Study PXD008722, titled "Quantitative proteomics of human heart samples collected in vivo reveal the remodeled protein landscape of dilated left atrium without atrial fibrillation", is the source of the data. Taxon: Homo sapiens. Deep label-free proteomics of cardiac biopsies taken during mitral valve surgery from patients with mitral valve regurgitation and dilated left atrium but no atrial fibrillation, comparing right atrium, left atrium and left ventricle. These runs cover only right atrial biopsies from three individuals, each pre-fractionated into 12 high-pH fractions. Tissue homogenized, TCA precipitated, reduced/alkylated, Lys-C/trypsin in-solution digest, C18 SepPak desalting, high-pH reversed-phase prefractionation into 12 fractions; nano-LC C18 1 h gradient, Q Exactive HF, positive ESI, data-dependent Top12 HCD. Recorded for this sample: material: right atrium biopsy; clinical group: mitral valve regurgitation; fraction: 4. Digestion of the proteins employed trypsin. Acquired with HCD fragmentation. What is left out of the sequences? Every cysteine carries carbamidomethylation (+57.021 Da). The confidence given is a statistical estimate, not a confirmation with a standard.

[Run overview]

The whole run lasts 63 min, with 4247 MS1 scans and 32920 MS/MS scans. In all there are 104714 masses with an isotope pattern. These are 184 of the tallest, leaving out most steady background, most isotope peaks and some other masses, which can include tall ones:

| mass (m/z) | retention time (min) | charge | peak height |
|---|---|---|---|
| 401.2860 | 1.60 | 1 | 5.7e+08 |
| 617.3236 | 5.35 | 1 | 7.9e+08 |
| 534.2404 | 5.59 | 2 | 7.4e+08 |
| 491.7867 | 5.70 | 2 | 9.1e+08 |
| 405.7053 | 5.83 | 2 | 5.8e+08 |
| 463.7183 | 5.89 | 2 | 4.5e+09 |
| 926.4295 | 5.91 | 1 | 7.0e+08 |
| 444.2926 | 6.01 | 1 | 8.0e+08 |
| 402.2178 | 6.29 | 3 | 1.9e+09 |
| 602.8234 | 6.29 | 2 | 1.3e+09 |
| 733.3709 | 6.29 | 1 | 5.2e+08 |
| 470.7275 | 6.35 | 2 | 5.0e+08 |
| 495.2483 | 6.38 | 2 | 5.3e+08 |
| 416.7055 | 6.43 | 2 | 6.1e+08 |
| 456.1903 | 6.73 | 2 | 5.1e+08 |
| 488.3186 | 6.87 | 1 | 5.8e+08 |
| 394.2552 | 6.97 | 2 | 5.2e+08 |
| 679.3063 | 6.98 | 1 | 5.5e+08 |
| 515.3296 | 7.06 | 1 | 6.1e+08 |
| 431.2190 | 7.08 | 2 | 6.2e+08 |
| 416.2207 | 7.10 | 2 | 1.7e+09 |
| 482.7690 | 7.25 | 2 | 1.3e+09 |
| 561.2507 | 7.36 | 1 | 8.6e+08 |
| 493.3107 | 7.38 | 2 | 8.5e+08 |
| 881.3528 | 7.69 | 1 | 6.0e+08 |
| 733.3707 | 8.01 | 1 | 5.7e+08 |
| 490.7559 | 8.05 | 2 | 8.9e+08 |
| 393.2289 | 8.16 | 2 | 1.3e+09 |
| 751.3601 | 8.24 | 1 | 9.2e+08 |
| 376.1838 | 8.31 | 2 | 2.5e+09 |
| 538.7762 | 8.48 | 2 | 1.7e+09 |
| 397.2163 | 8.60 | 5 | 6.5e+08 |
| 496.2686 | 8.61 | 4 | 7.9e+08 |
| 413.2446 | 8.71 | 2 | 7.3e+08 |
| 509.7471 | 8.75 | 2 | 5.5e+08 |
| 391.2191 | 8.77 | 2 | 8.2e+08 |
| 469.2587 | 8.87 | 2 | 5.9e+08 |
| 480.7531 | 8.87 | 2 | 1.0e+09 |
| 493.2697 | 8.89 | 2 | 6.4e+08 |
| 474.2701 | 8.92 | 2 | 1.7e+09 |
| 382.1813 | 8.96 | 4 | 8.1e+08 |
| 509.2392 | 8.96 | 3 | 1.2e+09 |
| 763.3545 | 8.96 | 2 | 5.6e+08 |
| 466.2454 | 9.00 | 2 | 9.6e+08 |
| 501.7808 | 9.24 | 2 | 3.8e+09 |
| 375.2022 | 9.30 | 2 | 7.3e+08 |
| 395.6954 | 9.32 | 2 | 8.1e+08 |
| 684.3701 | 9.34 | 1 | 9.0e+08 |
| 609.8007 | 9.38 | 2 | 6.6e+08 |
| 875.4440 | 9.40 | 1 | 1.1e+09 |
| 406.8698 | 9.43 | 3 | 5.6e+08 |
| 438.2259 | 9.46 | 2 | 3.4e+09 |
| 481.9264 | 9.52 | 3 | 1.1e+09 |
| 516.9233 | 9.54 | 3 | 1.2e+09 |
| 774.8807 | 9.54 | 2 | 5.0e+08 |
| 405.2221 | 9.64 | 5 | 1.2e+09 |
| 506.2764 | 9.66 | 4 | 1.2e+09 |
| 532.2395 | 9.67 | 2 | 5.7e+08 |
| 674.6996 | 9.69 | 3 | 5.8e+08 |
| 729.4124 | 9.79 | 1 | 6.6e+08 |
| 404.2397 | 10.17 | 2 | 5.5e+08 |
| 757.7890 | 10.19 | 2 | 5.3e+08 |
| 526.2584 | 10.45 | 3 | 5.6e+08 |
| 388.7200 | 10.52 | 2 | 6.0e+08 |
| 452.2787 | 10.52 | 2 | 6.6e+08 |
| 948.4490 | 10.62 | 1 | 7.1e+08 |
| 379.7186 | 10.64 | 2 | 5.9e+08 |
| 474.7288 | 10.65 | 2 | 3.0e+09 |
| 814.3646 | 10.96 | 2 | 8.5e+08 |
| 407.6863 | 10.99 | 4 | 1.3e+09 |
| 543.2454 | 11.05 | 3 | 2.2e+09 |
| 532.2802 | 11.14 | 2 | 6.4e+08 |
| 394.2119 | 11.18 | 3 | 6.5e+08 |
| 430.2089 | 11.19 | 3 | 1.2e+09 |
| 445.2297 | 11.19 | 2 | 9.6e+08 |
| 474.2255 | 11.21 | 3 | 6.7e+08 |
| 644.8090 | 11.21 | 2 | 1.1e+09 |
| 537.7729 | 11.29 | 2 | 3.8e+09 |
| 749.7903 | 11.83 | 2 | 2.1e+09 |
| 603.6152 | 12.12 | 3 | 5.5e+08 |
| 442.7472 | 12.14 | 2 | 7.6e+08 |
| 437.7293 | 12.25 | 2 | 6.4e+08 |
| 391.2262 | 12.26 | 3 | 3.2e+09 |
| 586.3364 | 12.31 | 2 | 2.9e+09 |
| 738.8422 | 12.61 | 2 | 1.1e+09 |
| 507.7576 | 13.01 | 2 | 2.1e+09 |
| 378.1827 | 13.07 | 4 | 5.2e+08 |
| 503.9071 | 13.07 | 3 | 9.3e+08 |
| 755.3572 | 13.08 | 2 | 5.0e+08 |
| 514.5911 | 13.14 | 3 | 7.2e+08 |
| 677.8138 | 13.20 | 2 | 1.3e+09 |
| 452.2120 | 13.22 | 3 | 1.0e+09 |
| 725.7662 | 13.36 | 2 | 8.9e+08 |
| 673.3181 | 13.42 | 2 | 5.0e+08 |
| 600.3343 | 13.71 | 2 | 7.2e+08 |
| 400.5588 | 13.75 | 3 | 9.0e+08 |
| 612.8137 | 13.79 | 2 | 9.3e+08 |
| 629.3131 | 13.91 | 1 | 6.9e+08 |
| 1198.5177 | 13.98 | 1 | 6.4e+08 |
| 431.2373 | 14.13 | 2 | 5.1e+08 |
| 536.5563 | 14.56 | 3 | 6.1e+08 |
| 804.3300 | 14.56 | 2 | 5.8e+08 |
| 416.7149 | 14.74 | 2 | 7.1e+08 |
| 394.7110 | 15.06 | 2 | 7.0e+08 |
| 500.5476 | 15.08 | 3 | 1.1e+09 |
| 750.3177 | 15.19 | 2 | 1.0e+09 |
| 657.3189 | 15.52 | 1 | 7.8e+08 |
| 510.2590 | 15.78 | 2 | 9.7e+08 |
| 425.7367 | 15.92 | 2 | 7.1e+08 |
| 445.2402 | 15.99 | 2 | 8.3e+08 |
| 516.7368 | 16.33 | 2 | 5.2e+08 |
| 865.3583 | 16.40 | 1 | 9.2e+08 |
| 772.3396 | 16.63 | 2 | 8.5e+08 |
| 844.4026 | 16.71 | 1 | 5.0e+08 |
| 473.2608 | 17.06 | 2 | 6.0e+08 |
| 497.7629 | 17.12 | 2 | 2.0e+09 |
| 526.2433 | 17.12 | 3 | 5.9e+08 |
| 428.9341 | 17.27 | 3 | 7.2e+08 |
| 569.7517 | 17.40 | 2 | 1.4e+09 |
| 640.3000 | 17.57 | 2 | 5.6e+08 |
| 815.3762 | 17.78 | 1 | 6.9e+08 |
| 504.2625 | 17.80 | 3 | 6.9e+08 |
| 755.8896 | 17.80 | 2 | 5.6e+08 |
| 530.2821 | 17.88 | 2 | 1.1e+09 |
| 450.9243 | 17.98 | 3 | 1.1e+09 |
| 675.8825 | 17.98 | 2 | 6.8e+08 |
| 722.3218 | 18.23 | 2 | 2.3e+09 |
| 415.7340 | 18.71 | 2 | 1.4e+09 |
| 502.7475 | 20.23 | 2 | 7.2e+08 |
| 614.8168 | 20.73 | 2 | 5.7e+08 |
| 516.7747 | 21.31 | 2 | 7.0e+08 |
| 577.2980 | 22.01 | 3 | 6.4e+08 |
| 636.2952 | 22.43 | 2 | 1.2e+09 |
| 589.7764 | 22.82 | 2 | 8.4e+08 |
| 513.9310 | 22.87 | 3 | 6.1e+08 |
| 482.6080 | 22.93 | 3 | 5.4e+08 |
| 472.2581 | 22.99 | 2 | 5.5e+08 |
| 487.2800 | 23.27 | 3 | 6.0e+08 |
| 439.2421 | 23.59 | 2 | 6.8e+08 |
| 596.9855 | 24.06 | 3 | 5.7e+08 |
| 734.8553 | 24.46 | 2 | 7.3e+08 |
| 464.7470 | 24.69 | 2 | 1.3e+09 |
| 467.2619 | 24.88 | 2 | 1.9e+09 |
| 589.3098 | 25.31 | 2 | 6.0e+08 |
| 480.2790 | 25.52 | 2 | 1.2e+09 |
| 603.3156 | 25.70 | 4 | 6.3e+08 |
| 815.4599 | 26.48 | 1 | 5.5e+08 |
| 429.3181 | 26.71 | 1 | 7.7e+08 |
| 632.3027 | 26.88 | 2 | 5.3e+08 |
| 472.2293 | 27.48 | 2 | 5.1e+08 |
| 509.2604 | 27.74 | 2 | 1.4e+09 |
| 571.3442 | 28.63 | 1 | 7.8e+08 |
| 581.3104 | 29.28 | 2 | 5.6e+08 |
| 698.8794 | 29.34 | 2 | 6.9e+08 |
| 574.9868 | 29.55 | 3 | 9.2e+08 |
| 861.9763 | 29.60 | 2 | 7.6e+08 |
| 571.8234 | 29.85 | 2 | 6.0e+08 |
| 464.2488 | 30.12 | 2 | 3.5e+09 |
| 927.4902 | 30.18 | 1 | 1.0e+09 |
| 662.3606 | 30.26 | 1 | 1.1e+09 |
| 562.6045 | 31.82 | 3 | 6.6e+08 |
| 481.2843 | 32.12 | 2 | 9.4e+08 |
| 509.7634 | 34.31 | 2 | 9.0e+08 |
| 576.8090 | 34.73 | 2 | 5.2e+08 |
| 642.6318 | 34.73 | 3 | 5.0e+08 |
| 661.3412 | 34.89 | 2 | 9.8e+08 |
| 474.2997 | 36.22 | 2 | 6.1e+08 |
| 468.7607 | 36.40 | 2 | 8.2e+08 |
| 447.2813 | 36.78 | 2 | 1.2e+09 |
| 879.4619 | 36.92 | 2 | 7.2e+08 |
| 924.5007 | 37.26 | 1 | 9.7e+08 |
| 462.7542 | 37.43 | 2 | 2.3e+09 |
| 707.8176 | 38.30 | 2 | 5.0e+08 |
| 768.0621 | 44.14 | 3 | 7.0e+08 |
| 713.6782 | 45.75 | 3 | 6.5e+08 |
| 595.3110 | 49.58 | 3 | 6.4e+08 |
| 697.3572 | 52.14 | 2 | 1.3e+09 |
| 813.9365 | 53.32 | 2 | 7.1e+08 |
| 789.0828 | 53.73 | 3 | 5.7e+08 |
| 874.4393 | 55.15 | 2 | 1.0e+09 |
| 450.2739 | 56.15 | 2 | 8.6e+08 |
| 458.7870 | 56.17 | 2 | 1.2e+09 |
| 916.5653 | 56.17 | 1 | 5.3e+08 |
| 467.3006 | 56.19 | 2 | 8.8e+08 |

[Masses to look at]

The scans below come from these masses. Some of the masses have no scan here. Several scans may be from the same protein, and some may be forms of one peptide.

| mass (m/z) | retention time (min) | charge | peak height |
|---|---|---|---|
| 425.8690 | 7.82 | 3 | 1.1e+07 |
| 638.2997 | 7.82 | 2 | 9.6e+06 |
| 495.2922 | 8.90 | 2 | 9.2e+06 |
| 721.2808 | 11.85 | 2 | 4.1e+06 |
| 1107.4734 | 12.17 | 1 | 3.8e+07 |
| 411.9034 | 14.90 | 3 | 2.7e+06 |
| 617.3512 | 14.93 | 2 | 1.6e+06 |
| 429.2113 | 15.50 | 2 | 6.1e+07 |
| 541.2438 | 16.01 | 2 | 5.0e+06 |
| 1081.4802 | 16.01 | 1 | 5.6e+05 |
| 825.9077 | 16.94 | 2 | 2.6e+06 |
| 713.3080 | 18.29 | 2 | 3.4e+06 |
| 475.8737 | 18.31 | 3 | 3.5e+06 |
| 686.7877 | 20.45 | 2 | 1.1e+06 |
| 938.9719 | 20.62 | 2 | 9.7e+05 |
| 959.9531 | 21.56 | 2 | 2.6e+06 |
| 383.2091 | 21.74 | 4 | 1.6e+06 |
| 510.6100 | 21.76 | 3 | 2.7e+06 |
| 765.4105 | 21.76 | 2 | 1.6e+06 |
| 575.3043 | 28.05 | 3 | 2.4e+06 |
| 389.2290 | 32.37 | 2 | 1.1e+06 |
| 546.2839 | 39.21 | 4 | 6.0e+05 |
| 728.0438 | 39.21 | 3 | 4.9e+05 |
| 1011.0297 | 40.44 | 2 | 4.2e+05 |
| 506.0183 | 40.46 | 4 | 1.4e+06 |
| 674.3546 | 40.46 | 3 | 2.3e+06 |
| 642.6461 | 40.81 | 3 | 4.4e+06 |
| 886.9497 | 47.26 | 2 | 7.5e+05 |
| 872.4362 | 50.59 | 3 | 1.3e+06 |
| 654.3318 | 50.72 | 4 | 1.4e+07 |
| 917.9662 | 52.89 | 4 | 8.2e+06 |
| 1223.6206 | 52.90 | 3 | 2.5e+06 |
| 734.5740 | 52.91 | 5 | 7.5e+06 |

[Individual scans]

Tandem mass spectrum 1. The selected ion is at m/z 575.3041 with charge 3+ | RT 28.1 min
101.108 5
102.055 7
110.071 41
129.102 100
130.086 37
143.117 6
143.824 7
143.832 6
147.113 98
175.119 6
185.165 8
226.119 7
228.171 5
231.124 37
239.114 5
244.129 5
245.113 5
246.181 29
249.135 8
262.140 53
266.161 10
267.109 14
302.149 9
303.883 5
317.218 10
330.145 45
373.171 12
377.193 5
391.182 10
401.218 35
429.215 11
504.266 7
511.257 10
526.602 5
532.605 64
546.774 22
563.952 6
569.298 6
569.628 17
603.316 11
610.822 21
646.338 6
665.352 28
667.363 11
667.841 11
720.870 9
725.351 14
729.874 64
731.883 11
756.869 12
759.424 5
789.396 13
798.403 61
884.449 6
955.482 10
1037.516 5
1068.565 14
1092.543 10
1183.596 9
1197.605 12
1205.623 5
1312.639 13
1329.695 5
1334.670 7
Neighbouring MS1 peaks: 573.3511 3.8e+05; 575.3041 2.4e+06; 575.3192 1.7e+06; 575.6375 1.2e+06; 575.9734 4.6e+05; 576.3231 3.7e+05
Marked peaks:
  129.102 y1-H2O+
  147.113 y1+
  532.605 y14+++
  729.874 y13++
  798.403 y14++
  262.140 y2+
  110.071 imm(H)
  130.086 y1-NH3+
  665.352 y12++
  610.822 b11++
  569.628 precursor-NH3+++
  267.109 int HE
  789.396 b14++
  373.171 y3-H2O+
  731.883 b13++
  429.215 y8-NH3++
  667.363 b12++
  266.161 b2+
  391.182 y3+
  720.870 y13-H2O++
  249.135 b2-NH3+
  504.266 y4+
  102.055 imm(E)
  569.298 precursor-H2O+++
  646.338 y6+
  1329.695 y12+
  101.108 a1+
  239.114 int HE-CO
  244.129 y2-H2O+
  377.193 b3-H2O+
  759.424 y7+
  245.113 y2-NH3+
Likeliest peptide: KHEGLERDLAALEDK
Confidence: very high, 99%
Lower-ranked matches: -
Source protein: Spectrin alpha chain, non-erythrocytic 1 (SPTAN1, Q13813)

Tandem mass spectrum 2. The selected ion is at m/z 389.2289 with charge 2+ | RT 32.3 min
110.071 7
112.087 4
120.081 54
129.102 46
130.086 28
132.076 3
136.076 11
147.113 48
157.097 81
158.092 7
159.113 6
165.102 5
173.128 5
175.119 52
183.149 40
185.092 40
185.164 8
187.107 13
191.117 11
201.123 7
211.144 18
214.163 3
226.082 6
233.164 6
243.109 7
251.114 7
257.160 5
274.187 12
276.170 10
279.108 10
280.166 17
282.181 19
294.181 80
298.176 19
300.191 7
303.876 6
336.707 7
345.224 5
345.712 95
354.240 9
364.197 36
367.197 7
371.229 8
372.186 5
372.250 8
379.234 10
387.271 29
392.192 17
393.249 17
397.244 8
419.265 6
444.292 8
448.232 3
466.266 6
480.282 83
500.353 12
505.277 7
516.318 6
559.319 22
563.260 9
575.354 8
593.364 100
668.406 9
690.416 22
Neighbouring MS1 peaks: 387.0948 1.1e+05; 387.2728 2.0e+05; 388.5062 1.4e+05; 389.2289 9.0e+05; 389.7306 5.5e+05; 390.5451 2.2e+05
Marked peaks:
  593.364 y5+
  345.712 y6++
  480.282 y4+
  157.097 a2+
  294.181 y2+
  120.081 imm(F)
  147.113 y1+
  129.102 y1-H2O+
  185.092 b2+
  183.149 int PL-CO
  130.086 y1-NH3+
  690.416 y6+
  282.181 int LSV-H2O
  298.176 b3+
  211.144 int PL
  393.249 y3+
  280.166 b3-H2O+
  187.107 int SV
  276.170 y2-H2O+
  397.244 int PLSV
  575.354 y5-H2O+
  336.707 y6-H2O++
  300.191 int LSV
  201.123 int LS
  367.197 b4-H2O+
  159.113 int SV-CO
  466.266 b5-H2O+
  173.128 int LS-CO
Likeliest peptide: SPLSVFK
Confidence: very high, 99%
Lower-ranked matches: -
Source protein: Peptidyl-glycine alpha-amidating monooxygenase (PAM, P19021)

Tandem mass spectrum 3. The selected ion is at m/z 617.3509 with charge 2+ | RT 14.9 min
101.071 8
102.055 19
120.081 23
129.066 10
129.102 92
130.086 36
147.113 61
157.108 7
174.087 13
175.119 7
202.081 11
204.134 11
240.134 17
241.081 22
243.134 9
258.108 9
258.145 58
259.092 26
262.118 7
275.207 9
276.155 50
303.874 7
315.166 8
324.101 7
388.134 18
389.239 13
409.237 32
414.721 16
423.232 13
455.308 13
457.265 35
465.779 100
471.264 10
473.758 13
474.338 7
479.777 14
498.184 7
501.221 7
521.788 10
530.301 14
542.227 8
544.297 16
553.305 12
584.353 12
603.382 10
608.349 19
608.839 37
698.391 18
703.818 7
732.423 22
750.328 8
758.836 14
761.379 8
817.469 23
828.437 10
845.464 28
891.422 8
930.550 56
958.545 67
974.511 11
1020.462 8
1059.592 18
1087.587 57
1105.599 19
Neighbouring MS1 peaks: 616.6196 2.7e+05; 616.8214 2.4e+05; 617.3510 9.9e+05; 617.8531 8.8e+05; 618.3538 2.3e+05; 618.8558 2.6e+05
Marked peaks:
  129.102 y1-H2O+
  958.545 b8+
  147.113 y1+
  258.145 y2-H2O+
  1087.587 b9+
  930.550 a8+
  276.155 y2+
  608.839 precursor-NH3++
  130.086 y1-NH3+
  845.464 b7+
  120.081 imm(F)
  817.469 a7+
  608.349 precursor-H2O++
  102.055 imm(E)
  1059.592 a9+
  698.391 b6+
  414.721 b7-NH3++
  544.297 b9++
  479.777 b8++
  423.232 b7++
  389.239 y3+
  455.308 b4+
  584.353 b5+
  828.437 b7-NH3+
  471.264 b8-NH3++
  243.134 int IE
  761.379 y6-H2O+
  315.166 int GKE
  262.118 int NF
Likeliest peptide: RIGKENFIEK
Confidence: very high, 99%
Lower-ranked matches: -
Source protein: General vesicular transport factor p115 (USO1, O60763)

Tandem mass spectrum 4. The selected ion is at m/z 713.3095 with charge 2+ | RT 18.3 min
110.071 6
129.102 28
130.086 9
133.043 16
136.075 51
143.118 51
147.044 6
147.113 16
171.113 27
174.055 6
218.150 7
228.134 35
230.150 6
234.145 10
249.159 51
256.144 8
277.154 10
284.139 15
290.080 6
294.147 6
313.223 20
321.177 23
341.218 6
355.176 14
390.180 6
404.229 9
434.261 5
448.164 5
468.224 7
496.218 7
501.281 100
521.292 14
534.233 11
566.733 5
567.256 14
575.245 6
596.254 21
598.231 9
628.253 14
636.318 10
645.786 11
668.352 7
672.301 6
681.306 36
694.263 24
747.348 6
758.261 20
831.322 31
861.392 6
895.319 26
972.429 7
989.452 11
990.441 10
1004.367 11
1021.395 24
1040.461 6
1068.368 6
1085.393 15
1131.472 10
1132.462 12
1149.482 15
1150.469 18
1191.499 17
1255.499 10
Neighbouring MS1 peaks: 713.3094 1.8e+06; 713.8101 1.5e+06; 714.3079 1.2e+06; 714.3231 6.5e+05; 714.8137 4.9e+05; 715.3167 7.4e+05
Marked peaks:
  143.118 a2+
  681.306 precursor-CH4SO++
  228.134 b3+
  831.322 y7-CH4SO+
  129.102 y1-H2O+
  171.113 b2+
  895.319 y7+
  694.263 y6-CH4SO+
  1021.395 y8-CH4SO+
  596.254 y10-CH4SO++
  758.261 y6+
  313.223 a4+
  1191.499 y10-CH4SO+
  147.113 y1+
  133.043 imm(C(cam))
  1085.393 y8+
  628.253 y10++
  1132.462 b10+
  534.233 y5-CH4SO+
  1255.499 y10+
  130.086 y1-NH3+
  598.231 y5+
  668.352 b6+
  972.429 b9+
  1068.368 y8-NH3+
  341.218 b4+
  294.147 y2+
  230.150 y2-CH4SO+
  110.071 imm(H)
  390.180 y3-CH4SO+
  566.733 b10++
  448.164 y7++
Likeliest peptide: AVGIW(+3.99)HCGSCM(+15.99)K
Confidence: high, 90%
Lower-ranked matches: -
Source protein: Large ribosomal subunit protein eL43 (RPL37A, P61513)

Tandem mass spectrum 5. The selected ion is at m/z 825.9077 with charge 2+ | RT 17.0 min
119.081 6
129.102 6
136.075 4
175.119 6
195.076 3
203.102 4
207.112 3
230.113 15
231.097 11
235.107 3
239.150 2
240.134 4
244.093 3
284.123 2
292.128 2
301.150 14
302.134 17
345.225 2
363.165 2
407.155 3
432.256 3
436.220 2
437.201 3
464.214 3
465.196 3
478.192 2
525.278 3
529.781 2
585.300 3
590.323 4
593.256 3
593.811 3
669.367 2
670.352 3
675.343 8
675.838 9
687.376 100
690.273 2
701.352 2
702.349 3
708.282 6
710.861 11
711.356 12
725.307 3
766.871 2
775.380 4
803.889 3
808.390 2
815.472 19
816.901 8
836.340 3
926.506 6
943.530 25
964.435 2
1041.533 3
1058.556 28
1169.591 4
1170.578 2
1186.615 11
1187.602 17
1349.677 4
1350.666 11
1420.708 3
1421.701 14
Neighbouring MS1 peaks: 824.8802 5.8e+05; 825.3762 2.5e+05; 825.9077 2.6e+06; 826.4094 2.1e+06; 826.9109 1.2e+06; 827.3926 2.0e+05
Marked peaks:
  687.376 y7+
  1058.556 y10+
  943.530 y9+
  815.472 y8+
  302.134 b3+
  711.356 y13++ iso1
  710.861 y13++
  231.097 b2+
  1186.615 y11+
  675.343 y12++
  816.901 precursor-H2O++
  708.282 b6+
  175.119 y1+
  926.506 y9-NH3+
  1169.591 y11-NH3+
  136.075 imm(Y)
  1349.677 y12+
  203.102 a2+
  590.323 y6+
  775.380 y14++
  465.196 b4+
  432.256 y4+
  244.093 int QD
  593.811 y11++
  437.201 a4+
  836.340 b7+
  235.107 int AY
  1420.708 y13+
  1041.533 y10-NH3+
  207.112 int AY-CO
  593.256 b5+
  407.155 int YQD
  702.349 y13-NH3++
  670.352 y7-NH3+
  585.300 y11-NH3++
  284.123 b3-H2O+
  690.273 b6-H2O+
  478.192 int AYQD
  345.225 y3+
  529.781 y10++
  964.435 b8+
  669.367 y7-H2O+
  766.871 y14-NH3++
  363.165 int AYQ
  292.128 int YQ
Likeliest peptide: TQ(+0.98)AYQDQKPGTSGLR
Confidence: moderate, 70%
Lower-ranked matches: TQAYQ(+0.98)DQKPGTSGLR [very low, 25%]
The doubt is over which residue is modified.
Source protein: Phosphoglucomutase-1 (PGM1, P36871)

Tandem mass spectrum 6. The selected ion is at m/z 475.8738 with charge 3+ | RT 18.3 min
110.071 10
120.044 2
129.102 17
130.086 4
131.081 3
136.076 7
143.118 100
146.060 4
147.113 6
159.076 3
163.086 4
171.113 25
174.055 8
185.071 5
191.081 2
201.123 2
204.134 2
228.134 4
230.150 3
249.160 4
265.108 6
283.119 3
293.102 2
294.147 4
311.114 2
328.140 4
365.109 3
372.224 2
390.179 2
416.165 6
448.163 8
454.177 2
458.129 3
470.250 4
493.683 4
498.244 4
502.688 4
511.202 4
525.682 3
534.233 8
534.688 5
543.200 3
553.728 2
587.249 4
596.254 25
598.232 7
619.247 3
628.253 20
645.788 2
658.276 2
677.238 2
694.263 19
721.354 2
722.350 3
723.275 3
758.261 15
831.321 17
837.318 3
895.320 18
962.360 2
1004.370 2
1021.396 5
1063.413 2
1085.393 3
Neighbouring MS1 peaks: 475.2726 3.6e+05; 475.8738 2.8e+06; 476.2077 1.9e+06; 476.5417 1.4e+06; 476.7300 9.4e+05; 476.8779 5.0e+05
The same neutral mass as scan 4, in a different charge state and at about the same time. The peaks in common include that scan's y1+, y2+, y5+, y6+, y7+, y7++, y8+ and y10++.
Marked peaks:
  143.118 a2+
  171.113 b2+
  596.254 y10-CH4SO++
  628.253 y10++
  694.263 y6-CH4SO+
  895.320 y7+
  831.321 y7-CH4SO+
  129.102 y1-H2O+
  758.261 y6+
  110.071 imm(H)
  534.233 y5-CH4SO+
  448.163 y7++
  598.232 y5+
  147.113 y1+
  416.165 y7-CH4SO++
  534.688 y8-NH3++
  1021.396 y8-CH4SO+
  511.202 y8-CH4SO++
  328.140 int W(+3.99)H
  498.244 int GIW(+3.99)H
  228.134 b3+
  130.086 y1-NH3+
  294.147 y2+
  543.200 y8++
  619.247 y10-H2O++
  1085.393 y8+
  230.150 y2-CH4SO+
  454.177 y3+
  390.179 y3-CH4SO+
Likeliest peptide: AVGIW(+3.99)HCGSCM(+15.99)K
Confidence: high, 90%
Lower-ranked matches: -
Source protein: Large ribosomal subunit protein eL43 (RPL37A, P61513)

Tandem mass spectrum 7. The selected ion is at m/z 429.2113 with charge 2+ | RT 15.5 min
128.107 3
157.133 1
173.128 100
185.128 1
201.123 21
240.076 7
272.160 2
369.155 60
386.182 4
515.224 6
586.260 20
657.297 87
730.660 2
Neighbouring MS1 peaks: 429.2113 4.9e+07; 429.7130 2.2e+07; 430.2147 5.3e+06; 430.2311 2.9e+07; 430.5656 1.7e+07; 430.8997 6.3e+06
Marked peaks:
  173.128 a2+
  657.297 y5+
  201.123 b2+
  586.260 y4+
  272.160 b3+
  157.133 int LA-CO
  185.128 int LA
Likeliest peptide: SLATYM(+15.99)R
Confidence: low, 60%
Lower-ranked matches: -
Source protein: DNA replication complex GINS protein PSF1 (GINS1, Q14691), if the peptide is right

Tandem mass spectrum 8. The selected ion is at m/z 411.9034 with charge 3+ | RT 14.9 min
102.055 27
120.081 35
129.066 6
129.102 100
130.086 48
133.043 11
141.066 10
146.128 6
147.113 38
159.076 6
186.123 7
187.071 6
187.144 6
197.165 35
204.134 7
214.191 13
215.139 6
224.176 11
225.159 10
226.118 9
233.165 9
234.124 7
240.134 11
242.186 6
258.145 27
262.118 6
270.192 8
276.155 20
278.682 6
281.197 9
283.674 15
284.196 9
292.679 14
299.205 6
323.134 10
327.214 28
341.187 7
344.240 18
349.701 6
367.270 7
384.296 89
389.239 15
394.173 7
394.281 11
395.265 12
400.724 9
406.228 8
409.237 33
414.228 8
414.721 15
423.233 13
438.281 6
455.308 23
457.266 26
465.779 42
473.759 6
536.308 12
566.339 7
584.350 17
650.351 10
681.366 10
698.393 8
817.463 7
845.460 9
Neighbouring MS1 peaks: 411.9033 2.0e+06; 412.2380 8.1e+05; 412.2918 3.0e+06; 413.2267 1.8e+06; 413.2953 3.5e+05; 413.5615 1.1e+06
Same neutral mass as scan 3, at another charge and at about the same time. Shared peaks include scan 3's b4+, b5+, b6+, b7+, b7++, y1+, y2+ and y3+.
Marked peaks:
  129.102 y1-H2O+
  130.086 y1-NH3+
  147.113 y1+
  120.081 imm(F)
  327.214 b3+
  102.055 imm(E)
  258.145 y2-H2O+
  455.308 b4+
  276.155 y2+
  584.350 b5+
  414.721 b7-NH3++
  389.239 y3+
  283.674 b5-H2O++
  292.679 b5++
  423.233 b7++
  536.308 y4+
  650.351 y5+
  681.366 b6-NH3+
  845.460 b7+
  270.192 b2+
  698.393 b6+
  406.228 precursor-NH3+++
  414.228 b7-H2O++
  341.187 b6-NH3++
  234.124 int NF-CO
  186.123 int GK
  566.339 b5-H2O+
  817.463 a7+
  299.205 int IGK
  349.701 b6++
  262.118 int NF
  438.281 b4-NH3+
Likeliest peptide: RIGKENFIEK
Confidence: very high, 99%
Lower-ranked matches: -
Source protein: General vesicular transport factor p115 (USO1, O60763)

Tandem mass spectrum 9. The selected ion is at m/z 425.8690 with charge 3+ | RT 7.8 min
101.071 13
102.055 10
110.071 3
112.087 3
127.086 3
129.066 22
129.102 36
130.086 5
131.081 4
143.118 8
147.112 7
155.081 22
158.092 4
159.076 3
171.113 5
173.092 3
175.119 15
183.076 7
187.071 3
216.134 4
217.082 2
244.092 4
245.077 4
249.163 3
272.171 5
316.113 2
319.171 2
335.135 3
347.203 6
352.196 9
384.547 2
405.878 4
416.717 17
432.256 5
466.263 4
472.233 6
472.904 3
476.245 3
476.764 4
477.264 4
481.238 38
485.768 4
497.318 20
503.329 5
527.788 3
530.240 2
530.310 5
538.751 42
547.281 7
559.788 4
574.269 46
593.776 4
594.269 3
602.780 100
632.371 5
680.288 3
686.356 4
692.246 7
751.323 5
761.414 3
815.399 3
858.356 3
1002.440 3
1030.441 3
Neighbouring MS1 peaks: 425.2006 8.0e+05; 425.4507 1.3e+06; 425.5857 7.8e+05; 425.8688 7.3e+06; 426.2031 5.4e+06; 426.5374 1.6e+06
Marked peaks:
  602.780 y11++
  574.269 y10++
  538.751 y9++
  481.238 y8++
  155.081 int TA-H2O
  129.066 b2+
  416.717 y7++
  175.119 y1+
  101.071 a2+
  102.055 imm(E)
  352.196 y6++
  547.281 y5+
  347.203 y3+
  472.233 y8-H2O++
  158.092 y1-NH3+
  593.776 y11-H2O++
  244.092 int GAD
  686.356 y6-NH3+
  245.077 int DE
  159.076 int AD-CO
  815.399 y7-NH3+
  594.269 y11-NH3++
  187.071 int AD
  112.087 imm(R-NH3)
  1002.440 a10+
  1030.441 b10+
  173.092 int TA
  476.245 y4+
  316.113 int ADE
  530.240 y9-NH3++
  217.082 int DE-CO
Likeliest peptide: AGADEERAETAR
Confidence: very high, 99%
Lower-ranked matches: -
Source protein: T-complex protein 1 subunit beta (CCT2, P78371)

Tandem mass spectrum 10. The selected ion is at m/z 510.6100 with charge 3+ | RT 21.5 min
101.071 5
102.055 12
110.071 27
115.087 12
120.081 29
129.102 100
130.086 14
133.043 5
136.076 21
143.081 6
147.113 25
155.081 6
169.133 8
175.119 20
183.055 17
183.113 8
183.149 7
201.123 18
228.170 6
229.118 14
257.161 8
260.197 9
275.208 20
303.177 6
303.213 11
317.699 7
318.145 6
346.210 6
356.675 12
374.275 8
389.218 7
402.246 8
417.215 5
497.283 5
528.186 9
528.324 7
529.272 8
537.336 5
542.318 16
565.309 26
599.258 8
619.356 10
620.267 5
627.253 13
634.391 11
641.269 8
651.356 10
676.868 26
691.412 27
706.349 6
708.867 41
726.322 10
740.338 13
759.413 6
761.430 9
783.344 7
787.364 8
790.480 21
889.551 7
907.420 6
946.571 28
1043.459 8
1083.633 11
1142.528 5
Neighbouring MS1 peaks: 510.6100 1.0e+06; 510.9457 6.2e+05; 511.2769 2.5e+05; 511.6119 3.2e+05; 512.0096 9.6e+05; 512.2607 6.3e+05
Marked peaks:
  129.102 y1-H2O+
  708.867 y13++
  946.571 y9+
  110.071 imm(H)
  691.412 y6+
  676.868 y13-CH4SO++
  147.113 y1+
  790.480 y7+
  136.076 imm(Y)
  275.208 y2+
  201.123 a2+
  542.318 y10++
  229.118 b2+
  130.086 y1-NH3+
  740.338 b7+
  634.391 y5+
  1083.633 y10+
  619.356 y12-CH4SO++
  651.356 y12++
  641.269 b6+
  374.275 y3+
  317.699 y5++
  889.551 y8+
  318.145 int GPY
  228.170 int VK
  346.210 y6++
  155.081 int GP
  537.336 y4+
  417.215 int VGPY
Likeliest peptide: IDAM(+15.99)HGVVGPYVKK
Confidence: very high, 99%
Lower-ranked matches: -
Source protein: Phosphoglucomutase-1 (PGM1, P36871)

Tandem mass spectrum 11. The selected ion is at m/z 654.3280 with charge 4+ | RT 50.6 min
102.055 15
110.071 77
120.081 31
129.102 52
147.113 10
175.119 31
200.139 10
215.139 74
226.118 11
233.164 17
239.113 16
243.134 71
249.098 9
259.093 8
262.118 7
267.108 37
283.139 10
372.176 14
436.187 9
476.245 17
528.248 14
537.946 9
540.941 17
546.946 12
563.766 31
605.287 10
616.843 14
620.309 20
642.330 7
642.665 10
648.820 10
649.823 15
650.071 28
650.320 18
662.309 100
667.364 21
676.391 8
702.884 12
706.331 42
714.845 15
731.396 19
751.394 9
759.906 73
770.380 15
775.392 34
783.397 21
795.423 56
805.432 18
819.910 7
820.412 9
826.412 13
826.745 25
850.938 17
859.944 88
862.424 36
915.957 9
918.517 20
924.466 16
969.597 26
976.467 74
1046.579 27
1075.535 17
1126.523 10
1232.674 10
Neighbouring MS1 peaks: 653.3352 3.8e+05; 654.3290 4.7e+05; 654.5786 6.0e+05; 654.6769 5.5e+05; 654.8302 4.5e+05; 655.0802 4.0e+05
Marked peaks:
  662.309 y6+
  110.071 imm(H)
  976.467 y9+
  706.331 b13++
  267.108 b2+
  862.424 y8+
  775.392 y7+
  120.081 imm(F)
  563.766 b10++
  175.119 y1+
  650.071 precursor-NH3++++
  826.745 y23+++ iso1
  783.397 y22+++
  620.309 b11++
  650.320 precursor-NH3++++ iso1
  476.245 y4+
  1075.535 y10+
  239.113 a2+
  649.823 precursor-H2O++++
  770.380 b14++
  102.055 imm(E)
  528.248 b9++
  826.412 y23+++
  546.946 b15+++
  605.287 y5+
  1126.523 b10+
  648.820 b12++
  249.098 b2-H2O+
  820.412 b15++ iso1
  436.187 b7++
  819.910 b15++
Likeliest peptide: HEGFERDLAALGDKVNSLGETAER
Confidence: very high, 99%
Lower-ranked matches: -
Source protein: Spectrin alpha chain, non-erythrocytic 1 (SPTAN1, Q13813)
Probably mixed in: LEEAGGATSVQIEMNKKR (3+), giving b2+ 243.134, b3+ 372.176, y5+ 676.391, y6+ 805.432, y7+ 918.517, y8+ 1046.579, y10+ 1232.674

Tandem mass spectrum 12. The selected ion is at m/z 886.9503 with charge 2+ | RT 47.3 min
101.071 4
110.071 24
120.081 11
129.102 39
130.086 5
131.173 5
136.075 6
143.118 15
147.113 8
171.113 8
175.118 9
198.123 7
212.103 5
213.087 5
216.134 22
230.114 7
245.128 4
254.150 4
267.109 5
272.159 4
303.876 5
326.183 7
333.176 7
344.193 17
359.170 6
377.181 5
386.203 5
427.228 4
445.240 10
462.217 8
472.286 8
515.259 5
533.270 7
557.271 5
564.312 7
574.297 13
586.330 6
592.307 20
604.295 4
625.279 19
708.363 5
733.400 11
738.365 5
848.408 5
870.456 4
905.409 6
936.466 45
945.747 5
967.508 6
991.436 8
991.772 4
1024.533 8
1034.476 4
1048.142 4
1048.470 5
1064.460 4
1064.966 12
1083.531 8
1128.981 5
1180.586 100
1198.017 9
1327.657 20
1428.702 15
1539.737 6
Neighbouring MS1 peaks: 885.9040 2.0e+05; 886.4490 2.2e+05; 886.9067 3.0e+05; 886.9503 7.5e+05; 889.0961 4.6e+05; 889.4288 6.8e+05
Marked peaks:
  1180.586 y10+
  936.466 y8+
  129.102 y1-H2O+
  216.134 b2+
  1327.657 y11+
  592.307 b5+
  625.279 y5+
  344.193 b3+
  1428.702 y12+
  574.297 b5-H2O+
  120.081 imm(F)
  445.240 b4+
  462.217 y4+
  1083.531 y9+
  147.113 y1+
  326.183 b3-H2O+
  564.312 a5+
  198.123 b2-H2O+
  533.270 y9-H2O++
  333.176 y3+
  230.114 int QT
  359.170 int QTF-H2O
  1539.737 y13-NH3+
  136.075 imm(Y)
  738.365 y6+
  212.103 int QT-H2O
  377.181 int QTF
  130.086 y1-NH3+
  604.295 int PTIYE
  427.228 b4-H2O+
  101.071 imm(Q)
  245.128 int FP
Likeliest peptide: SKQTFPFPTIYEGEK picked at isotope +1
Confidence: very high, 99%
Lower-ranked matches: -
Source protein: Small membrane A-kinase anchor protein (C2orf88, Q9BSF0)

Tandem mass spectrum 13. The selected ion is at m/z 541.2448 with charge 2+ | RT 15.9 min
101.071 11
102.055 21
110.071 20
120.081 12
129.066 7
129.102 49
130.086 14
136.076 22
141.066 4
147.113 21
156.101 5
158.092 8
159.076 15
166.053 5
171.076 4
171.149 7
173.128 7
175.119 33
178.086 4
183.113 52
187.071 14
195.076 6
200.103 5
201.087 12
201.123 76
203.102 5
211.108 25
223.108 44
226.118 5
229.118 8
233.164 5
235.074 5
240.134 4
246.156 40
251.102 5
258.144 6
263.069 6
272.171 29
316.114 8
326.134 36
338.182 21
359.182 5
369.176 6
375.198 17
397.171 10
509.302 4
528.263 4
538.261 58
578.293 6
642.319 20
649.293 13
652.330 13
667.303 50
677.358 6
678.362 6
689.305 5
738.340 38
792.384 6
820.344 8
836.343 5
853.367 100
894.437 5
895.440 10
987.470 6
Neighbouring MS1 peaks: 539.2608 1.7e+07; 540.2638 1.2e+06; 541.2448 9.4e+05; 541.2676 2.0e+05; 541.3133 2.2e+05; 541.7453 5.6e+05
Marked peaks:
  853.367 y7+
  201.123 a2+
  538.261 y4+
  667.303 y5+
  246.156 y2+
  738.340 y6+
  326.134 b3-H2O+
  175.119 y1+
  211.108 b2-H2O+
  136.076 imm(Y)
  102.055 a1+
  375.198 y3+
  159.076 int DA-CO
  187.071 int DA
  649.293 y5-H2O+
  201.087 int AE
  397.171 b4-H2O+
  229.118 b2+
  158.092 y1-NH3+
  316.114 int DAE
Likeliest peptide: EVDAEYEAR
Confidence: very high, 99%
Lower-ranked matches: -
Source protein: ADP-ribosylation factor GTPase-activating protein 2 (ARFGAP2, Q8N6H7)

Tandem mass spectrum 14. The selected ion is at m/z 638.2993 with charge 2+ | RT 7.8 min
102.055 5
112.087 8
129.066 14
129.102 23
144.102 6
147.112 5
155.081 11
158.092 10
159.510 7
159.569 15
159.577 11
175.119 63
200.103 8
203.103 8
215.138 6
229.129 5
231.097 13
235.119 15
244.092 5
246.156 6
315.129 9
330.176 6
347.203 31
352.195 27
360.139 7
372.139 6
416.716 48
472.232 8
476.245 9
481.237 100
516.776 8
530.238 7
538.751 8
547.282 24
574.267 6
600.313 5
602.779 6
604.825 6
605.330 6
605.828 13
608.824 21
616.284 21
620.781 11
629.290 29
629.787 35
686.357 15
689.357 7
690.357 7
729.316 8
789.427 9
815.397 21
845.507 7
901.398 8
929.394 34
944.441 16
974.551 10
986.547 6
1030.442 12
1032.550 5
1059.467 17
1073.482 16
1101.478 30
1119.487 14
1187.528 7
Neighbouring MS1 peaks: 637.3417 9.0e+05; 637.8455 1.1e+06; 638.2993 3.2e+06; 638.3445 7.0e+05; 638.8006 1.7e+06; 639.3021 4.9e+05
The same neutral mass as scan 9, in a different charge state and at about the same time. Recurring here: scan 9's y4+, y5+, y6++, y7++, y8++, y9++, y10++ and y11++.
Marked peaks:
  481.237 y8++
  175.119 y1+
  416.716 y7++
  629.787 precursor-NH3++
  929.394 b9+
  347.203 y3+
  1101.478 b11+
  629.290 precursor-H2O++
  352.195 y6++
  547.282 y5+
  815.397 y7-NH3+
  1059.467 y9-NH3+
  1073.482 a11+
  944.441 y8-NH3+
  686.357 y6-NH3+
  129.066 b2+
  231.097 int ET
  1030.442 b10+
  158.092 y1-NH3+
  315.129 b4+
  476.245 y4+
  200.103 b3+
  203.103 int ET-CO
  538.751 y9++
  901.398 a9+
  729.316 b7+
  112.087 imm(R-NH3)
  472.232 y8-H2O++
  1187.528 y11-NH3+
  530.238 y9-NH3++
  574.267 y10++
  246.156 y2+
  330.176 y3-NH3+
  602.779 y11++
  229.129 y2-NH3+
  244.092 int GAD
  102.055 imm(E)
Likeliest peptide: AGADEERAETAR
Confidence: very high, 99%
Lower-ranked matches: -
Source protein: T-complex protein 1 subunit beta (CCT2, P78371)

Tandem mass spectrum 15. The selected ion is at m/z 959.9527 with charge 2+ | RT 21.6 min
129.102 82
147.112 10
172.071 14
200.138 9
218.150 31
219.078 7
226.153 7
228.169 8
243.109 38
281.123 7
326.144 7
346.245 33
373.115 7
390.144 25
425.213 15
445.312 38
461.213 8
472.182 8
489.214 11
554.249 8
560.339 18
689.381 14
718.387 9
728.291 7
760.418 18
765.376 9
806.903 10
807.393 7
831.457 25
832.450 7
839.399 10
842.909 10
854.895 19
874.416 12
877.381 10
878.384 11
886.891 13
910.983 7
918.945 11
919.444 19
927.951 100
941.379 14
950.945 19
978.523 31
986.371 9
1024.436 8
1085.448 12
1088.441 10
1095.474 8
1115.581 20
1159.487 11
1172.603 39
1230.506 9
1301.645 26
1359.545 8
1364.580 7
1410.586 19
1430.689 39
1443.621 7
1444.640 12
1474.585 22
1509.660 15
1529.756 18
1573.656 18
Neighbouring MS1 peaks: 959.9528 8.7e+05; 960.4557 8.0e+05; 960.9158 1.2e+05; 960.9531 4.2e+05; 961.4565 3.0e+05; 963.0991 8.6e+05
Marked peaks:
  927.951 precursor-CH4SO++
  129.102 y1-H2O+
  1430.689 y13+
  1172.603 y11+
  445.312 y4+
  243.109 b3+
  346.245 y3+
  218.150 y2+
  978.523 y9+
  1301.645 y12+
  390.144 b4+
  831.457 y8+
  1474.585 b14+
  1115.581 y10+
  1410.586 b14-CH4SO+
  950.945 precursor-H2O++
  1573.656 b15+
  1529.756 y14+
  760.418 y7+
  560.339 y5+
  1509.660 b15-CH4SO+
  425.213 b5-CH4SO+
  172.071 b2+
  689.381 y6+
  941.379 b9+
  886.891 b17++
  874.416 y16++
  1159.487 b11+
  489.214 b5+
  878.384 b17-NH3++
  877.381 b9-CH4SO+
  147.112 y1+
  1088.441 b10+
  200.138 y2-H2O+
  765.376 y14++
  228.169 int VK
  472.182 b5-NH3+
  461.213 a5+
  373.115 b4-NH3+
  326.144 b4-CH4SO+
  219.078 int AM(+15.99)
Likeliest peptide: GNAM(+15.99)VEEGHFAAEDVKAK
Confidence: very high, 99%
Lower-ranked matches: -
Source protein: Spectrin alpha chain, non-erythrocytic 1 (SPTAN1, Q13813)

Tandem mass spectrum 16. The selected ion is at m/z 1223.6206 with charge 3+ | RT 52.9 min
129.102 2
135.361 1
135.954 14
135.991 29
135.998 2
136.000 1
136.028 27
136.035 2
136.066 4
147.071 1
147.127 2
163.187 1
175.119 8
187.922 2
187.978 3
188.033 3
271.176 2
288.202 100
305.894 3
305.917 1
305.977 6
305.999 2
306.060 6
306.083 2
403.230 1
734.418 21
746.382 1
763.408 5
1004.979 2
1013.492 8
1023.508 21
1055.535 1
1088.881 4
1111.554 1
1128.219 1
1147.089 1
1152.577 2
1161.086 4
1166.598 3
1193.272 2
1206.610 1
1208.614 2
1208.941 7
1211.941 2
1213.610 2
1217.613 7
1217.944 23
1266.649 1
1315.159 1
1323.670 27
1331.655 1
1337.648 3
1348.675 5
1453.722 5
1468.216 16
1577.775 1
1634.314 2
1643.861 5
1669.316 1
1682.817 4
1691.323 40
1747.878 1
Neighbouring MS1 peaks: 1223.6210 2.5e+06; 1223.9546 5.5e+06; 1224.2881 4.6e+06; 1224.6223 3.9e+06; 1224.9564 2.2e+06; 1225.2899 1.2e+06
Marked peaks:
  288.202 y2+
  1691.323 b30++
  1323.670 b23++
  1217.944 precursor-NH3+++
  1023.508 y9+
  734.418 y6+
  1468.216 b26++
  175.119 y1+
  1013.492 b17++
  1217.613 precursor-H2O+++
  1453.722 y26++
  1348.675 y12+
  1643.861 y15+
  763.408 b6+
  1682.817 b30-NH3++
  1161.086 b20++
  1088.881 y29+++
  1166.598 y21++
  1337.648 b11+
  1004.979 b17-NH3++
  1152.577 b20-NH3++
  271.176 y2-NH3+
  1208.614 b10+
  403.230 y3+
  1747.878 b31++
  1331.655 y24++
  746.382 b6-NH3+
  1111.554 b19++
  1315.159 b23-NH3++
Likeliest peptide: FKETTRPFSNECLGTTRPVVPIDSSDFALDIR
Confidence: high, 90%
Lower-ranked matches: -
Source protein: Peptidyl-glycine alpha-amidating monooxygenase (PAM, P19021)

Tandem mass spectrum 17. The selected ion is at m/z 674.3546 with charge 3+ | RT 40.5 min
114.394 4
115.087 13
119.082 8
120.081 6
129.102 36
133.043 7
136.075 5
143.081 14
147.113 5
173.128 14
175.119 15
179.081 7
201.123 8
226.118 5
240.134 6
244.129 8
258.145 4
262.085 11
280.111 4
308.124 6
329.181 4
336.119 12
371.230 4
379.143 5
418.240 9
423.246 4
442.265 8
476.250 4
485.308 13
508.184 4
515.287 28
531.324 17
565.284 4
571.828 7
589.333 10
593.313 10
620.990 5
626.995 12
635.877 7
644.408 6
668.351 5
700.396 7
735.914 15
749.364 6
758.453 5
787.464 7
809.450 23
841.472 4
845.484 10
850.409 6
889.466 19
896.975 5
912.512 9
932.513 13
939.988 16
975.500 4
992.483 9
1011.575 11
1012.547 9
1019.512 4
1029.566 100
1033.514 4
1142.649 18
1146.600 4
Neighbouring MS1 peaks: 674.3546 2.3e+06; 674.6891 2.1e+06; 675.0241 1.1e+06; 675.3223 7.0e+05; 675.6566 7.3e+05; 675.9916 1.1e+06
Marked peaks:
  1029.566 y9+
  515.287 y9++
  809.450 y14++
  889.466 y15++
  1142.649 y10+
  531.324 y4+
  939.988 y16++
  175.119 y1+
  735.914 y13++
  143.081 b2+
  115.087 a2+
  932.513 y8+
  626.995 y16+++
  262.085 int TC
  593.313 y15+++
  845.484 y7+
  992.483 b9+
  418.240 y3+
  1012.547 y9-NH3+
  442.265 int AEKL
  244.129 b3+
  700.396 y12++
  571.828 y10++
  133.043 imm(C(cam))
  635.877 y11++
  644.408 y5+
  240.134 int EK-H2O
  120.081 imm(F)
  379.143 int CFA
  758.453 y6+
  668.351 precursor-H2O+++
  226.118 b3-H2O+
  258.145 int EK
  423.246 y7++
  975.500 y17++
  476.250 int FAEK
  508.184 int CFAE
  329.181 int AEK
  371.230 int EKL
Likeliest peptide: AATCFAEKLPSSNLLKN(+0.98)R
Confidence: very high, 99%
Lower-ranked matches: -
Source protein: Starch-binding domain-containing protein 1 (STBD1, O95210)

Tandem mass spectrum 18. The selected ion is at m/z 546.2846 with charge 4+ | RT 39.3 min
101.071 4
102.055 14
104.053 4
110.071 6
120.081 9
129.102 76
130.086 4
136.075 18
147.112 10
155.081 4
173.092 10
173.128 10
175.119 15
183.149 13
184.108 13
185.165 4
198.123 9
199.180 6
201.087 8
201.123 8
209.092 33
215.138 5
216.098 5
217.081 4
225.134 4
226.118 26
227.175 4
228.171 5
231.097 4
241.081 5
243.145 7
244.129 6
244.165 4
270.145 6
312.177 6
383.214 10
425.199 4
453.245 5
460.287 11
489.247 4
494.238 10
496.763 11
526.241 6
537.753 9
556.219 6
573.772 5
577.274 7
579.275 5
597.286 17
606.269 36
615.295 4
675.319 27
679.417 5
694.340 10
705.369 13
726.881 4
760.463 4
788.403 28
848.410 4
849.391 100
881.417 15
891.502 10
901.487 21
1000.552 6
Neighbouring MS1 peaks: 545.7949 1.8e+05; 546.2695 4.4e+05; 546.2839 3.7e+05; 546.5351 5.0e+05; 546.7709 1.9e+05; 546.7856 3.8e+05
Marked peaks:
  849.391 b8-NH3+
  788.403 y6+
  675.319 y5+
  901.487 y7+
  136.075 imm(Y)
  597.286 b5-H2O+
  175.119 y1+
  102.055 a1+
  694.340 b6-H2O+
  383.214 y3+
  110.071 imm(H)
  312.177 y2+
  1000.552 y8+
  241.081 b2-H2O+
  615.295 b5+
  231.097 a2+
  848.410 b8-H2O+
  425.199 b8-NH3++
  726.881 y13-H2O++
Likeliest peptide: EEVKEPPGTNTVILEYAHR
Confidence: high, 90%
Lower-ranked matches: -
Source protein: Small membrane A-kinase anchor protein (C2orf88, Q9BSF0)

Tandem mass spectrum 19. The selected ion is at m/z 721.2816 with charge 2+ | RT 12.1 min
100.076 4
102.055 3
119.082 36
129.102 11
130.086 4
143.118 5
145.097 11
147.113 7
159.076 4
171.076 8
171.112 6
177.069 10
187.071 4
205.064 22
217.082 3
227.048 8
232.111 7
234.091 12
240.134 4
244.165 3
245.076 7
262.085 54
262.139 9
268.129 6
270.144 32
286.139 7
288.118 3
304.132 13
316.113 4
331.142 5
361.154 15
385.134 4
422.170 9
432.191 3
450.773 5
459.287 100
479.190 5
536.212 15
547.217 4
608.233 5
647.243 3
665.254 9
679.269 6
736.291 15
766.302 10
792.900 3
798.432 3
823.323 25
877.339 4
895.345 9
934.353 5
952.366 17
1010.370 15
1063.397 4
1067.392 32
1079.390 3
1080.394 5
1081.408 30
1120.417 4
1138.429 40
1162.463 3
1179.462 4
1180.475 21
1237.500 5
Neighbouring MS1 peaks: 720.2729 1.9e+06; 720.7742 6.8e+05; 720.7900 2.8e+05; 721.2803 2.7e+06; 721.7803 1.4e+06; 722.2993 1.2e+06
Marked peaks:
  1010.370 y7+
  547.217 y8-H2O++
  1120.417 b9+
  1162.463 y9-CH4SO+
Likeliest peptide: QSDTYFCMSM(+15.99)R
Confidence: very low, 30%
Lower-ranked matches: QSDTYFCM(+15.99)SMR [very low, 30%]
The doubt is over which residue is modified.
Source protein: Peptidyl-glycine alpha-amidating monooxygenase (PAM, P19021), if the peptide is right

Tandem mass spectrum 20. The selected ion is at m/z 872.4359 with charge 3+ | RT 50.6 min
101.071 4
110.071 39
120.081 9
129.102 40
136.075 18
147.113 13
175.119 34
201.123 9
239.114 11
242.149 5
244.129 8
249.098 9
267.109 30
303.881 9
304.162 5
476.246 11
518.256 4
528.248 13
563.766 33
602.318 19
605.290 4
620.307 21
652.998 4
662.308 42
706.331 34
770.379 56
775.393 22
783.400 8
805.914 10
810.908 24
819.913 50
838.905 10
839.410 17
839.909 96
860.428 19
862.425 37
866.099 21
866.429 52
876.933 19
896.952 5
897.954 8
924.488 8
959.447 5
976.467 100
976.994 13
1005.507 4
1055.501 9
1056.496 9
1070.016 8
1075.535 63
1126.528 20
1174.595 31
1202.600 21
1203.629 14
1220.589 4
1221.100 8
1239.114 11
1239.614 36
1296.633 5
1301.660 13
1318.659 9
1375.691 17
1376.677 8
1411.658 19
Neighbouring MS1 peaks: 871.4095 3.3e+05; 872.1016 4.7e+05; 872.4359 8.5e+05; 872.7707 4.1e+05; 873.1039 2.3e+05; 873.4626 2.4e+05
Marked peaks:
  976.467 y9+
  1075.535 y10+
  770.379 b14++
  866.429 precursor-NH3+++
  819.913 b15++
  662.308 y6+
  110.071 imm(H)
  862.425 y8+
  1239.614 b11+
  175.119 y1+
  706.331 b13++
  563.766 b10++
  1174.595 y22++
  267.109 b2+
  810.908 b15-H2O++
  775.393 y7+
  866.099 precursor-H2O+++
  620.307 b11++
  1126.528 b10+
  602.318 y11++
  1411.658 b13+
  876.933 b16++
  1375.691 y13+
  1203.629 y11+
  528.248 b9++
  976.994 b18++
  1239.114 y23++
  239.114 a2+
  476.246 y4+
  201.123 int SL
  249.098 b2-H2O+
  1318.659 y12+
  120.081 imm(F)
  783.400 y22+++
  244.129 int DK
  1070.016 b20++
  1221.100 b23++ iso1
  304.162 y2+
  242.149 int ALG
  1296.633 b12+
  959.447 y9-NH3+
  605.290 y5+
  1005.507 b19++
  1220.589 b23++
Likeliest peptide: HEGFERDLAALGDKVNSLGETAER picked at isotope +1
Confidence: very high, 99%
Lower-ranked matches: -
Source protein: Spectrin alpha chain, non-erythrocytic 1 (SPTAN1, Q13813)

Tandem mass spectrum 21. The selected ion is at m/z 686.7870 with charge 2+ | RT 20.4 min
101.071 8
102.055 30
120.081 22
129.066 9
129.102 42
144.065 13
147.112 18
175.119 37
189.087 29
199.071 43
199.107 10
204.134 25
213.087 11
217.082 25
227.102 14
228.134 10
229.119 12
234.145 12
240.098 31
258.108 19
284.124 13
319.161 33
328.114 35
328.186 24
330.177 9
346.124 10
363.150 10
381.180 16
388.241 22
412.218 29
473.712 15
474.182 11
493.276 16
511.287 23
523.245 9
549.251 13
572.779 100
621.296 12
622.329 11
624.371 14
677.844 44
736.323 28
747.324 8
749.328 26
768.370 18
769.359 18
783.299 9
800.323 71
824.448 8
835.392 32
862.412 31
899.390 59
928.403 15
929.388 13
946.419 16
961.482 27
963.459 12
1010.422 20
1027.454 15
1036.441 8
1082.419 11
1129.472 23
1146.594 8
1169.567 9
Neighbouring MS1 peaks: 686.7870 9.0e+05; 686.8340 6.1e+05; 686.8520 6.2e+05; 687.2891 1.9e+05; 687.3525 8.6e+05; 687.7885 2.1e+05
Marked peaks:
  800.323 y6+
  899.390 y7+
  199.071 b2-H2O+
  129.102 y1-H2O+
  328.114 b3-H2O+
  835.392 y7-CH4SO+
  102.055 imm(E)
  189.087 a2+
  736.323 y6-CH4SO+
  217.082 b2+
  1010.422 y8-NH3+
  147.112 y1+
  381.180 y3+
  1027.454 y8+
  234.145 y2+
  621.296 y5-CH4SO+
  474.182 b4+
  346.124 b3+
  783.299 y6-NH3+
  101.071 imm(Q)
Likeliest peptide: DTEQVDNW(+3.99)M(+15.99)SK
Confidence: high, 85%
Lower-ranked matches: -
Source protein: Spectrin alpha chain, non-erythrocytic 1 (SPTAN1, Q13813)

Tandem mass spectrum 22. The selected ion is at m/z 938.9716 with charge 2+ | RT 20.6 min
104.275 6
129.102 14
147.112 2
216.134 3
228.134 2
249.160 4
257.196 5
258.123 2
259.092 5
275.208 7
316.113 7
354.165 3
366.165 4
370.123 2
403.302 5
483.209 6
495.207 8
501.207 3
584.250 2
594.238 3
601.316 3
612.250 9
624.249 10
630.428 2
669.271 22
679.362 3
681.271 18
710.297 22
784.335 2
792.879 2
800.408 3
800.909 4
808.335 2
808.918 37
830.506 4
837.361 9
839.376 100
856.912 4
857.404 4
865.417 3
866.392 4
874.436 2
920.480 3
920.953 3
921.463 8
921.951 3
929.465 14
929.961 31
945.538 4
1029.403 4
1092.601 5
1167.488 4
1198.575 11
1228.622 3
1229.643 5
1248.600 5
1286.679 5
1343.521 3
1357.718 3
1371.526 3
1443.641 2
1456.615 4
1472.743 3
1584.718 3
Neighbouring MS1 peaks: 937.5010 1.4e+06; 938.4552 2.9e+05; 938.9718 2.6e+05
Marked peaks:
  929.961 precursor-NH3++
  929.465 precursor-H2O++
  129.102 y1-H2O+
  316.113 int DAE
  275.208 y2+
  1092.601 y9+
  403.302 y3+
  1286.679 y11+
  257.196 y2-H2O+
  830.506 y7+
  1456.615 b13-NH3+
  800.909 y14++
  945.538 y8+
  1029.403 b9-NH3+
  1343.521 b12-NH3+
  1472.743 y13+
  1357.718 y12+
  679.362 y12++
  865.417 b15++
  501.207 b4-H2O+
  147.112 y1+
  874.436 y15++
  784.335 b7+
  258.123 b2-H2O+
  630.428 y5+
Likeliest peptide: QFQDAGHFDAENIKKK picked at isotope +1
Confidence: very high, 99%
Lower-ranked matches: -
Source protein: Spectrin alpha chain, non-erythrocytic 1 (SPTAN1, Q13813)

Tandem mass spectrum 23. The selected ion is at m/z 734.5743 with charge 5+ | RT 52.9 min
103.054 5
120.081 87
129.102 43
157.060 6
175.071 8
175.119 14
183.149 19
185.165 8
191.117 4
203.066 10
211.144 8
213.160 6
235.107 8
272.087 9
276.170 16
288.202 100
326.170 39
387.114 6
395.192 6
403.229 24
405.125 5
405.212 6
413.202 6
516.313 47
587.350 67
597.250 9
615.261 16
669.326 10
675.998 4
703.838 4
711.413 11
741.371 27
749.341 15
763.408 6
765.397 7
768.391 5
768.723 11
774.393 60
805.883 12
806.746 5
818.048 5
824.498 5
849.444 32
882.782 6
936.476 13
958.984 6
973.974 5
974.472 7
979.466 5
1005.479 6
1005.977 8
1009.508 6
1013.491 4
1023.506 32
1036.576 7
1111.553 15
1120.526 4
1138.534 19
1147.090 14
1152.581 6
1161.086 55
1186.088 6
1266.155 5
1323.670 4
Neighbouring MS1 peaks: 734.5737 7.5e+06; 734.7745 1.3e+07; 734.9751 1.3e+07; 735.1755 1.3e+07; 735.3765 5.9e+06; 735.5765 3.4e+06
The same neutral mass as scan 16, at another charge and at about the same time. Shared peaks include that scan's b17++, b19++, b20++, b23++, y1+, y2+, y3+ and y9+.
Marked peaks:
  288.202 y2+
  120.081 imm(F)
  587.350 y5+
  774.393 b20+++
  1161.086 b20++
  516.313 y4+
  326.170 int PID
  849.444 y7+
  1023.506 y9+
  741.371 b19+++
  403.229 y3+
  1138.534 y10+
  183.149 int PI-CO
  276.170 b2+
  615.261 int PIDSSD
  1111.553 b19++
  749.341 b12++
  175.119 y1+
  936.476 y8+
  805.883 b13++
  203.066 int DS
  669.326 b11++
  211.144 int PI
  175.071 int SS
  235.107 int FS
  765.397 y14-NH3++
  882.782 b23+++
  405.212 b3+
  763.408 b6+
  413.202 int PIDS
  157.060 int SS-H2O
  1152.581 b20-NH3++
  1266.155 b22++
  405.125 int DSSD
  806.746 b21+++
  1013.491 b17++
  1323.670 b23++
  675.998 b17+++
  1120.526 y10-H2O+
Likeliest peptide: FKETTRPFSNECLGTTRPVVPIDSSDFALDIR
Confidence: very high, 99%
Lower-ranked matches: -
Source protein: Peptidyl-glycine alpha-amidating monooxygenase (PAM, P19021)

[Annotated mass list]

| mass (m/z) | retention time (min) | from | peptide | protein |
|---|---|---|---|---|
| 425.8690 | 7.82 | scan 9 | AGADEERAETAR | CCT2 |
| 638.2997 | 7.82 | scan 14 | AGADEERAETAR | CCT2 |
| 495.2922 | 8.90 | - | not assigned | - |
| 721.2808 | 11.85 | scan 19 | QSDTYFCMSM(+15.99)R (only a guess) | PAM, if the peptide is right |
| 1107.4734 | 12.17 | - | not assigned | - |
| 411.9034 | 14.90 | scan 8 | RIGKENFIEK | USO1 |
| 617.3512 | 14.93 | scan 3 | RIGKENFIEK | USO1 |
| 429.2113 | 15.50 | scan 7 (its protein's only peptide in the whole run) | SLATYM(+15.99)R (uncertain) | GINS1, if the peptide is right (rests on one peptide) |
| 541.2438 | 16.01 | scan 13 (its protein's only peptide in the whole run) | EVDAEYEAR | ARFGAP2 (rests on one peptide) |
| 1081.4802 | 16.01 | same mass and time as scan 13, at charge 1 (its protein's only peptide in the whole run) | EVDAEYEAR | ARFGAP2 (rests on one peptide) |
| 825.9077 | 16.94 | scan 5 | TQ(+0.98)AYQDQKPGTSGLR (site uncertain) | PGM1 |
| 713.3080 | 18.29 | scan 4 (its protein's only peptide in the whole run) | AVGIW(+3.99)HCGSCM(+15.99)K | RPL37A (rests on one peptide) |
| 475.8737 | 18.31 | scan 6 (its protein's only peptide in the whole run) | AVGIW(+3.99)HCGSCM(+15.99)K | RPL37A (rests on one peptide) |
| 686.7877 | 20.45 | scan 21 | DTEQVDNW(+3.99)M(+15.99)SK | SPTAN1 |
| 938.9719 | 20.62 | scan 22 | QFQDAGHFDAENIKKK picked at isotope +1 | SPTAN1 |
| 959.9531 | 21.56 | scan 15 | GNAM(+15.99)VEEGHFAAEDVKAK | SPTAN1 |
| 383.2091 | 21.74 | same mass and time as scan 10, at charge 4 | IDAM(+15.99)HGVVGPYVKK | PGM1 |
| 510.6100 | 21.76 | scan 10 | IDAM(+15.99)HGVVGPYVKK | PGM1 |
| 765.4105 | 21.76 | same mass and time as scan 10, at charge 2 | IDAM(+15.99)HGVVGPYVKK | PGM1 |
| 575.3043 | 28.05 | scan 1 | KHEGLERDLAALEDK | SPTAN1 |
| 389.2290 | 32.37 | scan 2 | SPLSVFK | PAM |
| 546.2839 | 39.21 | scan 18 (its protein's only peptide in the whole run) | EEVKEPPGTNTVILEYAHR | C2orf88 (rests on one peptide) |
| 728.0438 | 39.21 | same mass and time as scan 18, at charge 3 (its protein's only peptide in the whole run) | EEVKEPPGTNTVILEYAHR | C2orf88 (rests on one peptide) |
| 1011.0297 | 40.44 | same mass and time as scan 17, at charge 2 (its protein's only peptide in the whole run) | AATCFAEKLPSSNLLKN(+0.98)R | STBD1 (rests on one peptide) |
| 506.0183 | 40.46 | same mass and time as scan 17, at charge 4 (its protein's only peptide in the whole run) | AATCFAEKLPSSNLLKN(+0.98)R | STBD1 (rests on one peptide) |
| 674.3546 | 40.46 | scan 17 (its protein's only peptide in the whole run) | AATCFAEKLPSSNLLKN(+0.98)R | STBD1 (rests on one peptide) |
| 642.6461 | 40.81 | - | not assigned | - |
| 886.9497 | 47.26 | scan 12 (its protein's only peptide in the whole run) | SKQTFPFPTIYEGEK picked at isotope +1 | C2orf88 (rests on one peptide) |
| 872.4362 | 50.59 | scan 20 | HEGFERDLAALGDKVNSLGETAER picked at isotope +1 | SPTAN1 |
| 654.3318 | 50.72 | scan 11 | HEGFERDLAALGDKVNSLGETAER | SPTAN1 |
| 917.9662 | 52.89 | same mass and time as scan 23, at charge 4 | FKETTRPFSNECLGTTRPVVPIDSSDFALDIR | PAM |
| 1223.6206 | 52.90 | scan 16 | FKETTRPFSNECLGTTRPVVPIDSSDFALDIR | PAM |
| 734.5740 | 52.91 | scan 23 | FKETTRPFSNECLGTTRPVVPIDSSDFALDIR | PAM |

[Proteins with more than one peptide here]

- Scans 1, 11, 15, 20, 21 and 22: 5 peptides of Spectrin alpha chain, non-erythrocytic 1 (SPTAN1, Q13813). These scans cover residues 296-310, 475-485, 743-758, 847-864 and 1275-1298 of its 2472 residues.
- Scans 2, 16 and 23: 2 peptides of Peptidyl-glycine alpha-amidating monooxygenase (PAM, P19021). These scans cover residues 23-29 and 31-62 of its 973 residues. Scan 19 may belong here too.
- Scans 5 and 10: 2 peptides of Phosphoglucomutase-1 (PGM1, P36871). These scans cover residues 9-23 and 222-235 of its 562 residues.
- Scans 12 and 18: 2 peptides of Small membrane A-kinase anchor protein (C2orf88, Q9BSF0). These scans cover residues 6-20 and 46-64 of its 95 residues.